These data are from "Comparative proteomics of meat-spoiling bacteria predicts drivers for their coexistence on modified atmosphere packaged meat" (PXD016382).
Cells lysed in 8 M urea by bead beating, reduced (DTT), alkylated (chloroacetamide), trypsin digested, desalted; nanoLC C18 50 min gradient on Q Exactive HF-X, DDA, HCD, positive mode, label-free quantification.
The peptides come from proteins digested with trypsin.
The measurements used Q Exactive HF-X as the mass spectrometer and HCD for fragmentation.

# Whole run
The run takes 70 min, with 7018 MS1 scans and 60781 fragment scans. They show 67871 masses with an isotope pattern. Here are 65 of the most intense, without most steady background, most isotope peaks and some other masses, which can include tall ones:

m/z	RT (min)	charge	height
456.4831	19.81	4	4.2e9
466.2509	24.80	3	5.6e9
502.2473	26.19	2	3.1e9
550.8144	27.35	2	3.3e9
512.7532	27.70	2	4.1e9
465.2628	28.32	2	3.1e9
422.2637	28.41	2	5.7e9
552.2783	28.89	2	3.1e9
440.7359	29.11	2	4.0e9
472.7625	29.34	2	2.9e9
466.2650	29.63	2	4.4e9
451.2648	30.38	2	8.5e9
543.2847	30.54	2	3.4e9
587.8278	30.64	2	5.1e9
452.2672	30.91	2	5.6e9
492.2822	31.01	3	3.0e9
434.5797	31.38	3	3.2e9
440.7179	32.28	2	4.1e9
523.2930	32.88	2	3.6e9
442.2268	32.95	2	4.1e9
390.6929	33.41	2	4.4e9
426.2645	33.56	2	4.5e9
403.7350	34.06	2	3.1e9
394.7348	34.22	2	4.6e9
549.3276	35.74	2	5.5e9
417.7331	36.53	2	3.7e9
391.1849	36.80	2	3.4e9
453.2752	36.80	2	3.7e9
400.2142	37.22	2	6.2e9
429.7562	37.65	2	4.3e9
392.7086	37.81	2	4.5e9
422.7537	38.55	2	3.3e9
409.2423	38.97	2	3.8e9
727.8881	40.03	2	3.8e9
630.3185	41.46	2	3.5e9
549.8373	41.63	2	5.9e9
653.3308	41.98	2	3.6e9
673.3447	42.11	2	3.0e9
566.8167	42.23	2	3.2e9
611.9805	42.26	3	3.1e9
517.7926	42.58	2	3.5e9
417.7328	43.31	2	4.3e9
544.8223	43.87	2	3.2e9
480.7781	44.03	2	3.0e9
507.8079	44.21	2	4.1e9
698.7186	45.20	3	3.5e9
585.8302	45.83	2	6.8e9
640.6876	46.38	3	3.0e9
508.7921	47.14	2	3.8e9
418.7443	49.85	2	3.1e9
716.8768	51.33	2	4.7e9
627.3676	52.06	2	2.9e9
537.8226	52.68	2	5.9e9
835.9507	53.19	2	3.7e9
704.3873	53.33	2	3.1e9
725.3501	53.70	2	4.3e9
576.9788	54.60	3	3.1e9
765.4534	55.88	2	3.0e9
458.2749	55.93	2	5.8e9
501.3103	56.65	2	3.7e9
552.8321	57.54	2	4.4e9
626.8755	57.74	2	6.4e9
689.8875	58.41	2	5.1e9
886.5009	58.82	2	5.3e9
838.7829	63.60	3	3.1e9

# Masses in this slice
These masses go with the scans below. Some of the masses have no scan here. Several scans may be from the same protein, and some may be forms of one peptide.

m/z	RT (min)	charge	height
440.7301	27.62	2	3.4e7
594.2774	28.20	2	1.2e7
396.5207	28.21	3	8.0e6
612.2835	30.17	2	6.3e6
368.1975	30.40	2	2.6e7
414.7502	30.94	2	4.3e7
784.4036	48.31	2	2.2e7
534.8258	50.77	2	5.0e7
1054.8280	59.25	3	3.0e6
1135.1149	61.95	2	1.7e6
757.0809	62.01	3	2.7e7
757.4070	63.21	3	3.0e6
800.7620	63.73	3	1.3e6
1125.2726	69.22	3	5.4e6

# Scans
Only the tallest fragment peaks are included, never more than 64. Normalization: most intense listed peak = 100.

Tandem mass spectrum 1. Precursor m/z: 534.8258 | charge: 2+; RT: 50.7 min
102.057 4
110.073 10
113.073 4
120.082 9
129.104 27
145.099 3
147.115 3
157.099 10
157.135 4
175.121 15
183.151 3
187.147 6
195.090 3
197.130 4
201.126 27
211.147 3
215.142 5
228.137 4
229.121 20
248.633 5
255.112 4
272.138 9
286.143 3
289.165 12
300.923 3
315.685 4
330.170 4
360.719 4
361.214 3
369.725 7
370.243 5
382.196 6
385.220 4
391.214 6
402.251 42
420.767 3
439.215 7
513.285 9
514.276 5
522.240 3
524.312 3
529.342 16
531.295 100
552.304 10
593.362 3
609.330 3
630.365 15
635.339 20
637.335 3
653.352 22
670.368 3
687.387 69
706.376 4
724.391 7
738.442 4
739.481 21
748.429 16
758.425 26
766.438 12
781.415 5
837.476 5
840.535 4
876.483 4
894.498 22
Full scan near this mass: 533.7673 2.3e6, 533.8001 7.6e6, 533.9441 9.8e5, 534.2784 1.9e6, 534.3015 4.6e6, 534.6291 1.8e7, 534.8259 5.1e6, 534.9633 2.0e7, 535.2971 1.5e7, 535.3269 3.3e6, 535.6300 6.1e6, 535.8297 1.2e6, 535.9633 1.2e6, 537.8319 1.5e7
Candidate sequences:
* DLTPLPTALK - 90%
From: a variant or close relative of NAD(P)H-binding protein (KII88_00285, A0AB35FWQ4)
Fragment annotation:
129.104  y1-18
147.115  y1
201.126  a2
229.121  b2
330.170  b3
370.243  y7(2+)
420.767  y8(2+)
529.342  y5
739.481  y7
840.535  y8

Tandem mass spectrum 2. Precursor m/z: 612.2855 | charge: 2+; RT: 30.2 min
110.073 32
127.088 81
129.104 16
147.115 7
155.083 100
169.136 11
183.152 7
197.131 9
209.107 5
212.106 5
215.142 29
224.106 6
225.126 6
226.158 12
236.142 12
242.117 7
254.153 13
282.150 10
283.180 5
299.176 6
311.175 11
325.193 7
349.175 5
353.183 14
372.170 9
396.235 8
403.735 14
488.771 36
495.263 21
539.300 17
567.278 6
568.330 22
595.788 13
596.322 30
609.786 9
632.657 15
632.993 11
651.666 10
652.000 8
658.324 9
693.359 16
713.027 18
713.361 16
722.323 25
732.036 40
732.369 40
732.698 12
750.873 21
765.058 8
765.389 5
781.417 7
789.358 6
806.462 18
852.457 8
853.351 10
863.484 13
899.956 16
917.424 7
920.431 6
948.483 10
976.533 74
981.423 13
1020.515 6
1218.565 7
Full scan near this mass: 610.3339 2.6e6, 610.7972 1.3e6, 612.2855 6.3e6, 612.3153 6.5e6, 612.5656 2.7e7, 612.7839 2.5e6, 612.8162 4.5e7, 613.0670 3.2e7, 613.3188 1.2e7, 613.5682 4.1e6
Candidate sequences:
* EIGAMGADNM[+15.9949]AK - 85%
From: Phosphopantetheine adenylyltransferase (coaD, A0AB35FZV9)
Fragment annotation:
147.115  y1
215.142  a2
225.126  b2-18
282.150  b3-18
353.183  b4-18
722.323  y7
789.358  y8-64
853.351  y8
981.423  y10

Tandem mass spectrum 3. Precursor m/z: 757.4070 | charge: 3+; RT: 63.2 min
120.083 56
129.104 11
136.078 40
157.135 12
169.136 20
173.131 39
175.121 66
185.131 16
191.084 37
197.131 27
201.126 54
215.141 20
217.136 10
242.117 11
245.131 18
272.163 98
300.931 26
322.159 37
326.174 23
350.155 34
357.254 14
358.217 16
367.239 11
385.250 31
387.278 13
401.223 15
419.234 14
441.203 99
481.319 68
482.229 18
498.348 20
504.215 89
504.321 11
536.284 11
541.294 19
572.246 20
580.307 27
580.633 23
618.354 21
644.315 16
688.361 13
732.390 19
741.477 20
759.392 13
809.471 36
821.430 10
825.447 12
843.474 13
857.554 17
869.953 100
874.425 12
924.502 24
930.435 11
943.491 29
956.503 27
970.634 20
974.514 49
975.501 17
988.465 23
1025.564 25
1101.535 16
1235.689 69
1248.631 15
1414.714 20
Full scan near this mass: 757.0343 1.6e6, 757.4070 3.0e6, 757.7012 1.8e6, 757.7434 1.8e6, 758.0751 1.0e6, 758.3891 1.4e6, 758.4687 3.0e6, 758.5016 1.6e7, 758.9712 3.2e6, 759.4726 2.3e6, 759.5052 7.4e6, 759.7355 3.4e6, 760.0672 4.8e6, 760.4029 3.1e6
Candidate sequences:
* SIALFPGSFDPLTN[+0.9840]GHLDVIR - 99%
From: Phosphopantetheine adenylyltransferase (coaD, A0AB35FZV9)
Fragment annotation:
120.083  immonium F
173.131  a2
175.121  y1
201.126  b2
242.117  int PGS
272.163  b3
326.174  int DPL
357.254  a4
358.217  int LFP
367.239  b4-18
385.250  b4
387.278  y3
504.215  int PGSFD
618.354  y11(2+)
809.471  y7
821.430  y15(2+)
869.953  y16(2+)
924.502  y8
943.491  y17(2+)
1235.689  y11

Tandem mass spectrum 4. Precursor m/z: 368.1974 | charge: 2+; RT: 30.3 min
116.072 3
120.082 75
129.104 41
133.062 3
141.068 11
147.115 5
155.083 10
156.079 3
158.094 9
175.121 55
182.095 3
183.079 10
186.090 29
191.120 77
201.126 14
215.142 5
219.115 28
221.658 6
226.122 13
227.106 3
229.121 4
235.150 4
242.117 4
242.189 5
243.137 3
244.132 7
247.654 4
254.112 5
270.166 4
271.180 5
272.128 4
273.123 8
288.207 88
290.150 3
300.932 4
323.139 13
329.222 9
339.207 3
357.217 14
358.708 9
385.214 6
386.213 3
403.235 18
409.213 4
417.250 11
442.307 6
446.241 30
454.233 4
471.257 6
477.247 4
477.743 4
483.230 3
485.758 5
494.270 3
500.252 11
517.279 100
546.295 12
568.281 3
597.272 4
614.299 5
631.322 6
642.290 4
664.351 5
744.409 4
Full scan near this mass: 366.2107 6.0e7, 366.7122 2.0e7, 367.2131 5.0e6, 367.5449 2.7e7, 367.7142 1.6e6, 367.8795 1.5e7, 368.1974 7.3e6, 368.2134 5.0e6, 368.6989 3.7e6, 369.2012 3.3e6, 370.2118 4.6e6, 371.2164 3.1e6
Candidate sequences:
* AFAGVDR - 99%
From: NAD(P)H-binding protein (KII88_00285, A0AB35FWQ4)
Fragment annotation:
120.082  immonium F
158.094  y1-17
175.121  y1
191.120  a2
219.115  b2
272.128  int GVD
273.123  y2-17
446.241  b5
500.252  y5-17
517.279  y5
664.351  y6
Another precursor seems to contribute: IKDINNDLR (3+, m/z 367.54): b2 242.189, y2 288.207, b3 357.217, y3 403.235, y5 631.322, y6 744.409

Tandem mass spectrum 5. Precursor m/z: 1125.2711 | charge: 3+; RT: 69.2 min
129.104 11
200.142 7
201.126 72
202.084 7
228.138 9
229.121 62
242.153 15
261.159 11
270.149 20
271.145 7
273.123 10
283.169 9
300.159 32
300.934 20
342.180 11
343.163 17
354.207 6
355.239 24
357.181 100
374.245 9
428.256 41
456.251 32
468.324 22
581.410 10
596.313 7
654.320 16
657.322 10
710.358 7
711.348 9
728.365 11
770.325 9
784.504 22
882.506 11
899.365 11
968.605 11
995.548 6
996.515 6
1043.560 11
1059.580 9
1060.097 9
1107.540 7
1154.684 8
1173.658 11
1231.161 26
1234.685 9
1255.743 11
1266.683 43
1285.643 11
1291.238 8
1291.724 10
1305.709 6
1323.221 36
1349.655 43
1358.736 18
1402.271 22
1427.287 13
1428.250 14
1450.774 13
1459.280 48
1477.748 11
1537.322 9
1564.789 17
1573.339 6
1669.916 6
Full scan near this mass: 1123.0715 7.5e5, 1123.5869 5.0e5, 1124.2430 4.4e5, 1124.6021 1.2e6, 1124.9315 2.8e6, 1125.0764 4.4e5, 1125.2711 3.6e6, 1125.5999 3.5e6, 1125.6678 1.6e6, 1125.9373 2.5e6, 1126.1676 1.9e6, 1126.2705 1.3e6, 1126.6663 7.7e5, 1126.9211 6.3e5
Candidate sequences:
* DIAGVNSALADVETILLLSKPENQNISSSM[+15.9949]VK picked at isotope +1 - 90%
From: Phosphopantetheine adenylyltransferase (coaD, A0AB35FZV9)
Fragment annotation:
129.104  y1-18
200.142  int NI-28
201.126  a2
202.084  int NS
228.138  int NI
229.121  b2
242.153  int IAG
271.145  int GVN
273.123  int NSA
300.159  b3
342.180  int AGVN
357.181  b4
428.256  a5
456.251  b5
654.320  y6
657.322  b7
710.358  b8-18
728.365  b8
1059.580  y19(2+)
1231.161  y22(2+)
1234.685  y23-64(2+)
1266.683  y23(2+)
1323.221  y24(2+)
1349.655  y12
1358.736  y25(2+)
1427.287  y27-64(2+)
1450.774  y27-17(2+)
1459.280  y27(2+)
1477.748  y13
1537.322  y29(2+)
1564.789  y14

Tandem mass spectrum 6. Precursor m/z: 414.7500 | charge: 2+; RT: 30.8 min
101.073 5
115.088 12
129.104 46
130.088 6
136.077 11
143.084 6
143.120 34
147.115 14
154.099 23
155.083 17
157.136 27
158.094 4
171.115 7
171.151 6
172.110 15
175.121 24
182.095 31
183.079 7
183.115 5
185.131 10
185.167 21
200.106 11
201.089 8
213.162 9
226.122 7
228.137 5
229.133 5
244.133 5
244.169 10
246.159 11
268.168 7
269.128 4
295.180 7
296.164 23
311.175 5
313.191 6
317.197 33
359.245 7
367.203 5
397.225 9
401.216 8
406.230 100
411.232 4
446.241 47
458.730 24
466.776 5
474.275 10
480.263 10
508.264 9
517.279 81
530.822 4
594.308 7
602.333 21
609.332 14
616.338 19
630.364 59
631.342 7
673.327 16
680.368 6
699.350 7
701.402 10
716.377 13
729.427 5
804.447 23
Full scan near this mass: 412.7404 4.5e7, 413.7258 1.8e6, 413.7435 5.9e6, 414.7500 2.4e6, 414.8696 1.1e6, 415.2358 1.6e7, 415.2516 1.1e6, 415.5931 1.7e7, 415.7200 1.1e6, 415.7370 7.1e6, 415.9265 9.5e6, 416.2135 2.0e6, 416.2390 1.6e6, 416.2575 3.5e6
Candidate sequences:
* VLVSDAPK - 90%
From: NAD(P)H-binding protein (KII88_00285, A0AB35FWQ4)
Fragment annotation:
129.104  y1-18
130.088  y1-17
147.115  y1
185.167  a2
213.162  b2
244.169  y2
616.338  y6
729.427  y7
Another precursor seems to contribute: LNGADIAR (2+, m/z 415.24): y1 175.121, b2 228.137, y2 246.159, y3 359.245, y4 474.275, y6 602.333, y7 716.377

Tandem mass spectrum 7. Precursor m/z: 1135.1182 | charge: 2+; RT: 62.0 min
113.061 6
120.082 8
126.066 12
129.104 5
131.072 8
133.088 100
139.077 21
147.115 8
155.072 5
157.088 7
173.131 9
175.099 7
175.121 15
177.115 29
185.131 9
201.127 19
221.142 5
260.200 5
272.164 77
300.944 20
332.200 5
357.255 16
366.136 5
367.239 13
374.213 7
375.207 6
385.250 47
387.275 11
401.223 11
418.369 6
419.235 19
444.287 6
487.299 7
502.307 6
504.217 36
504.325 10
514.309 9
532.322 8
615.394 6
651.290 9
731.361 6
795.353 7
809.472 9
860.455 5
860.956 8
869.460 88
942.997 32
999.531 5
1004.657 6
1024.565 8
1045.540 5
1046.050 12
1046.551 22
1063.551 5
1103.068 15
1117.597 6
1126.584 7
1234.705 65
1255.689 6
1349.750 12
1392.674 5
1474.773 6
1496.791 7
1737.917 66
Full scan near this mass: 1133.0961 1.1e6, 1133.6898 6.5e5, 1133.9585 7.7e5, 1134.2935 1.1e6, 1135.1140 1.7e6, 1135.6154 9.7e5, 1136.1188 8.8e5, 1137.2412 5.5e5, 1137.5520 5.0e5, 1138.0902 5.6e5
Against scan 3, this peptide measures about 0.98 Da lighter. Shared peaks include scan 3's b2, b3, b4, y1, y3 and y7. Shifted by that mass, divided by the ion's charge: scan 3's y11 to 1234.705, y16(2+) to 869.460, y17(2+) to 942.997.
Candidate sequences:
* SIALFPGSFDPLTNGHLDVIR - 99%
From: Phosphopantetheine adenylyltransferase (coaD, A0AB35FZV9)
Fragment annotation:
120.082  immonium F
173.131  a2
175.121  y1
185.131  int IA
201.127  b2
272.164  b3
332.200  int ALF
357.255  a4
367.239  b4-18
385.250  b4
387.275  y3
502.307  y4
504.217  int PGSFD
504.325  a5
514.309  b5-18
532.322  b5
615.394  y5
809.472  y7
860.455  y16-18(2+)
860.956  y16-17(2+)
869.460  y16(2+)
942.997  y17(2+)
999.531  y18(2+)
1024.565  y9
1234.705  y11
1349.750  y12
1496.791  y13
1737.917  y16

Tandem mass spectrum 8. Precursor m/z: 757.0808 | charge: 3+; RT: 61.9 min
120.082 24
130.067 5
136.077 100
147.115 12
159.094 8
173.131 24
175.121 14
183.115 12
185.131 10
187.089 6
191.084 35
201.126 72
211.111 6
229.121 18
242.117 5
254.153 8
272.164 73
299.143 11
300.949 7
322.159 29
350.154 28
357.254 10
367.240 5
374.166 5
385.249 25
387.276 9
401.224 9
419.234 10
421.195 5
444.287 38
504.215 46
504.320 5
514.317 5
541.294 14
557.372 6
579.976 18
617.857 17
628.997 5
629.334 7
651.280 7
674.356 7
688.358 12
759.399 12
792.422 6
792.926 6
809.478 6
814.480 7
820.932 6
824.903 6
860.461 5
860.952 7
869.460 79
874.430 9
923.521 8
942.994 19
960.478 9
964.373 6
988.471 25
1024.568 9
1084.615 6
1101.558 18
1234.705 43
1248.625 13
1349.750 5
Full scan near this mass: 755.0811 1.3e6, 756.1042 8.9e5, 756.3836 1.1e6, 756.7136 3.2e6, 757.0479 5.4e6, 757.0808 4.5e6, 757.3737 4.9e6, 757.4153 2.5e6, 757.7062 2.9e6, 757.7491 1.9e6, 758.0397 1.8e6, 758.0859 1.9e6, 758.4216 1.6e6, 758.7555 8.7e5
The same neutral mass as scan 7, in a different charge state and at about the same time. Shared peaks include that scan's b4, y1, y3, y7, y9, y11, y16(2+) and y17(2+).
Candidate sequences:
* SIALFPGSFDPLTNGHLDVIR - 99%
From: Phosphopantetheine adenylyltransferase (coaD, A0AB35FZV9)
Fragment annotation:
120.082  immonium F
173.131  a2
175.121  y1
183.115  b2-18
185.131  int IA
201.126  b2
229.121  int LD
242.117  int PGS
254.153  b3-18
272.164  b3
357.254  a4
367.240  b4-18
385.249  b4
387.276  y3
504.215  int PGSFD
617.857  y11(2+)
792.422  y14(2+)
792.926  y14(2+) 13C
809.478  y7
820.932  y15(2+)
860.461  y16-18(2+)
860.952  y16-17(2+)
869.460  y16(2+)
923.521  y8
942.994  y17(2+)
1024.568  y9
1234.705  y11

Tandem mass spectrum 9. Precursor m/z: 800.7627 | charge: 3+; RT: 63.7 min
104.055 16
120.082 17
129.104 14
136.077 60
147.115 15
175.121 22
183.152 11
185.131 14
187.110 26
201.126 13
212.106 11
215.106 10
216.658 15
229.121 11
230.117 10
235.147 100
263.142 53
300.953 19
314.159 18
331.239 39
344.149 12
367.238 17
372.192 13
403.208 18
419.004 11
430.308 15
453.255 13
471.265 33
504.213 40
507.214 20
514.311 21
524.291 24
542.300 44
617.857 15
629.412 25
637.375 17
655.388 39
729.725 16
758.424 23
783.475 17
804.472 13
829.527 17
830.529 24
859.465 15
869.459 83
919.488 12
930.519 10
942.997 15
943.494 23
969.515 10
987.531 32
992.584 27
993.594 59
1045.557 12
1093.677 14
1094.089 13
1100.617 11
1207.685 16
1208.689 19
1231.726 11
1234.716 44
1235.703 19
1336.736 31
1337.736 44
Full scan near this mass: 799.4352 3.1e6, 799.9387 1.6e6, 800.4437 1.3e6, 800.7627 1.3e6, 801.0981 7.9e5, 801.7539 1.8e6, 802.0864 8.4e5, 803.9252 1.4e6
Relative to scan 7, the neutral mass is about 131.04 Da heavier. Shared peaks include that scan's y1, y11, y16(2+) and y17(2+). Moved by the same mass: that scan's b3 to 403.208 (b4 here).
Candidate sequences:
* MSIALFPGSFDPLTNGHLDVIR - 60%
From: Phosphopantetheine adenylyltransferase (coaD, A0AB35FZV9), if the peptide is right
Fragment annotation:
104.055  immonium M
120.082  immonium F
175.121  y1
314.159  b3-18
403.208  b4
453.255  y8-18(2+)
617.857  y11(2+)
869.459  y16(2+)
942.997  y17(2+)
943.494  y17(2+) 13C
1234.716  y11

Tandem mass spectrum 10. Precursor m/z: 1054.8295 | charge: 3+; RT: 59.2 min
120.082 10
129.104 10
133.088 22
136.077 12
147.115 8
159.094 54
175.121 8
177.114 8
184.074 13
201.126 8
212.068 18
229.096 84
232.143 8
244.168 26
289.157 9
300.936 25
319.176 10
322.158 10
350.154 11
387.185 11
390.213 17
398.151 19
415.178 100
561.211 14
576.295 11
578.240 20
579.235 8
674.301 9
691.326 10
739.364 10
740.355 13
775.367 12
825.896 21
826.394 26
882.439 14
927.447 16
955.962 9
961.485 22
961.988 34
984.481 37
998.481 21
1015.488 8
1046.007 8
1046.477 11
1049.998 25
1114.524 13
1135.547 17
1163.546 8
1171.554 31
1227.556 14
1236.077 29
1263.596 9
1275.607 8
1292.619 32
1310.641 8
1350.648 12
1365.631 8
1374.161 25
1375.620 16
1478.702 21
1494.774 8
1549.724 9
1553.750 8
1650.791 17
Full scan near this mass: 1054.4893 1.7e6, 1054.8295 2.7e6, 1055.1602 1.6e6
Candidate sequences:
* NNWYLENEMGFITAGASQHATSYWASGR picked at isotope +1 - 99%
From: NAD(P)H-binding protein (KII88_00285, A0AB35FWQ4)
Fragment annotation:
120.082  immonium F
136.077  immonium Y
159.094  immonium W
175.121  y1
212.068  b2-17
229.096  b2
232.143  y2
319.176  y3
322.158  int WY-28
350.154  int WY
387.185  a3
390.213  y4
398.151  b3-17
415.178  b3
561.211  b4-17
576.295  y5
578.240  b4
674.301  b5-17
691.326  b5
739.364  y6
775.367  y15(2+)
825.896  y16(2+)
826.394  y7
882.439  y17(2+)
927.447  y8
955.962  y18(2+)
984.481  y19(2+)
998.481  y9
1049.998  y20(2+)
1114.524  y21(2+)
1135.547  y10
1171.554  y22(2+)
1227.556  y23-17(2+)
1236.077  y23(2+)
1263.596  y11
1292.619  y24(2+)
1350.648  y12
1365.631  y25-17(2+)
1374.161  y25(2+)
1478.702  y14
1549.724  y15
1650.791  y16

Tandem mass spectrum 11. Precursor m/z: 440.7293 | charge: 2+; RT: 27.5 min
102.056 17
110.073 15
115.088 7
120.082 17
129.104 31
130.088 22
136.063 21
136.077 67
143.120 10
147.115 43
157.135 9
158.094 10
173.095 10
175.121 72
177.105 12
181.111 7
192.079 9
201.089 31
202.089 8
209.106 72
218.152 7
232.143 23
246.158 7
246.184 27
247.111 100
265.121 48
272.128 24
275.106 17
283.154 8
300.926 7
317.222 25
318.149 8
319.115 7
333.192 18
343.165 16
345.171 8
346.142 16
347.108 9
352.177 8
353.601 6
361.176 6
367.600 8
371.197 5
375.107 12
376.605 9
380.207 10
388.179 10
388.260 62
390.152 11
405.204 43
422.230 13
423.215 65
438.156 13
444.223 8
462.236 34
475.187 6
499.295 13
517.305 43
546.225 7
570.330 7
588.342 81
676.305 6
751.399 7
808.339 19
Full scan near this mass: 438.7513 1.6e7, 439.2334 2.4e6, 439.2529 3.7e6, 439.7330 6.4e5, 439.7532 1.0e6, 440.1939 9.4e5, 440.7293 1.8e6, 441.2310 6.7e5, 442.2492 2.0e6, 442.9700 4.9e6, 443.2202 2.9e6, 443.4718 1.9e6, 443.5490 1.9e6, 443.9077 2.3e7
Candidate sequences:
* EYAEAAVK - 99%
From: NAD(P)H-binding protein (KII88_00285, A0AB35FWQ4)
Fragment annotation:
102.056  a1
129.104  y1-18
130.088  y1-17
136.077  immonium Y
147.115  y1
246.184  y2
265.121  a2
272.128  int AEA
275.106  b2-18
317.222  y3
343.165  int AEAA
346.142  b3-18
371.197  int EAAV
388.260  y4
475.187  b4-18
499.295  y5-18
517.305  y5
546.225  b5-18
570.330  y6-18
588.342  y6

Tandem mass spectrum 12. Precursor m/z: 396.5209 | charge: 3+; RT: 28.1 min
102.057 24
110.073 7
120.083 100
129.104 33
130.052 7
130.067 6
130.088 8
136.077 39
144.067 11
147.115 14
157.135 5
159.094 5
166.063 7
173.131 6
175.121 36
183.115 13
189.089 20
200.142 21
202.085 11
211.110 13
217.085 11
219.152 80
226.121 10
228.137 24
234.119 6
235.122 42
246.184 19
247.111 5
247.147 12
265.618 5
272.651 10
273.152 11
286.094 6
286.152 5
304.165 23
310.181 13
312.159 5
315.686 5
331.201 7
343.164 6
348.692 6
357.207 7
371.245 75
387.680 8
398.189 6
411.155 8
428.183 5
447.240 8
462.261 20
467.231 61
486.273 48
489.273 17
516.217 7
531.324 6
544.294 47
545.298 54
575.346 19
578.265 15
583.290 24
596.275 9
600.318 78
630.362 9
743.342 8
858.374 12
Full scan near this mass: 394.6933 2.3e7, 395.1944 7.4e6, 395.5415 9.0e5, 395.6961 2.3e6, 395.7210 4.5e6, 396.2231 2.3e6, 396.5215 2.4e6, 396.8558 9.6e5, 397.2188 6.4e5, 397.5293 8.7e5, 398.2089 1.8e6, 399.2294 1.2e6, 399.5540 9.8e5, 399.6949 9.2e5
Candidate sequences:
* NSKDFEYER - 99%
From: Phosphopantetheine adenylyltransferase (coaD, A0AB35FZV9)
Fragment annotation:
102.057  immonium E
120.083  immonium F
136.077  immonium Y
175.121  y1
202.085  b2
234.119  y3(2+)
286.152  y2-18
304.165  y2
428.183  b4-17
467.231  y3
578.265  y4-18
596.275  y4
743.342  y5
858.374  y6

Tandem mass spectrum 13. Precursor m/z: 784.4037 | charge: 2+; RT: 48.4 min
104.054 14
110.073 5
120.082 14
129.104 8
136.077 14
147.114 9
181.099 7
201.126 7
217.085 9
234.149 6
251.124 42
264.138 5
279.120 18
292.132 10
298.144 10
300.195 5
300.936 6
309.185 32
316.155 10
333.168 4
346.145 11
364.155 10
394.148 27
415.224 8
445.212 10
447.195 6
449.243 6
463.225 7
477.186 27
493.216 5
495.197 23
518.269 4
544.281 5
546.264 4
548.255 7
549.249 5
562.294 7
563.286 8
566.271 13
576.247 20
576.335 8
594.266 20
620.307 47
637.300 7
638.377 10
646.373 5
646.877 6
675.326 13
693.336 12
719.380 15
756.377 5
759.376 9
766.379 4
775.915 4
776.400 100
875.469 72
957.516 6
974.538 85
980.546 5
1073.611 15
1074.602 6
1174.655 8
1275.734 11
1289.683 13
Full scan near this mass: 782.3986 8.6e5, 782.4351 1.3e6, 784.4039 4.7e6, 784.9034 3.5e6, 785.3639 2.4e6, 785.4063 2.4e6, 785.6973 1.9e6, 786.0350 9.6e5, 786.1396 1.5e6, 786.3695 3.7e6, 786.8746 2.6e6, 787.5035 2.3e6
Candidate sequences:
* MFDTVVVGVGNNTSK - 99%
From: Phosphopantetheine adenylyltransferase (coaD, A0AB35FZV9)
Fragment annotation:
104.054  immonium M
120.082  immonium F
129.104  y1-18
147.114  y1
201.126  int TV
217.085  int DT
234.149  y2
251.124  a2
279.120  b2
298.144  int DTV-18
300.195  int TVV
316.155  int DTV
346.145  int FDT-18
364.155  int FDT
394.148  b3
415.224  int DTVV
449.243  y4
463.225  int FDTV
477.186  b4-18
495.197  b4
546.264  y5-17
563.286  y5
566.271  a5
594.266  b5
620.307  y6
675.326  b6-18
693.336  b6
719.380  y7
759.376  y8-17
776.400  y8
875.469  y9
957.516  y10-17
974.538  y10
1073.611  y11
1174.655  y12
1289.683  y13

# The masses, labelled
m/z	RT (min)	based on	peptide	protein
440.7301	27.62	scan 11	EYAEAAVK	NAD(P)H-binding protein (A0AB35FWQ4)
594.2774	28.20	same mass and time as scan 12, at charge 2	NSKDFEYER	coaD
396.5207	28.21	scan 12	NSKDFEYER	coaD
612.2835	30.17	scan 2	EIGAMGADNM[+15.9949]AK	coaD
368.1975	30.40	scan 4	AFAGVDR	NAD(P)H-binding protein (A0AB35FWQ4)
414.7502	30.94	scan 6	VLVSDAPK	NAD(P)H-binding protein (A0AB35FWQ4)
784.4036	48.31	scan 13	MFDTVVVGVGNNTSK	coaD
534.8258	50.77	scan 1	DLTPLPTALK	a variant or close relative of NAD(P)H-binding protein (A0AB35FWQ4)
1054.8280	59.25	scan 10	NNWYLENEMGFITAGASQHATSYWASGR picked at isotope +1	NAD(P)H-binding protein (A0AB35FWQ4)
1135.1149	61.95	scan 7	SIALFPGSFDPLTNGHLDVIR	coaD
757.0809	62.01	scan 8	SIALFPGSFDPLTNGHLDVIR	coaD
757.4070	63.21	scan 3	SIALFPGSFDPLTN[+0.9840]GHLDVIR	coaD
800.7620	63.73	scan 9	MSIALFPGSFDPLTNGHLDVIR (uncertain)	coaD, if the peptide is right
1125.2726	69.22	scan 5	DIAGVNSALADVETILLLSKPENQNISSSM[+15.9949]VK picked at isotope +1	coaD

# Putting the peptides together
- Scans 1, 4, 6, 10 and 11: 5 peptides of NAD(P)H-binding protein (KII88_00285, A0AB35FWQ4) or of its close relatives.
- Scans 2, 3, 5, 7, 8, 12 and 13: 5 peptides of Phosphopantetheine adenylyltransferase (coaD, A0AB35FZV9). These scans cover residues 2-22, 27-41 and 91-143 of its 158 residues. Scan 9 may belong here too.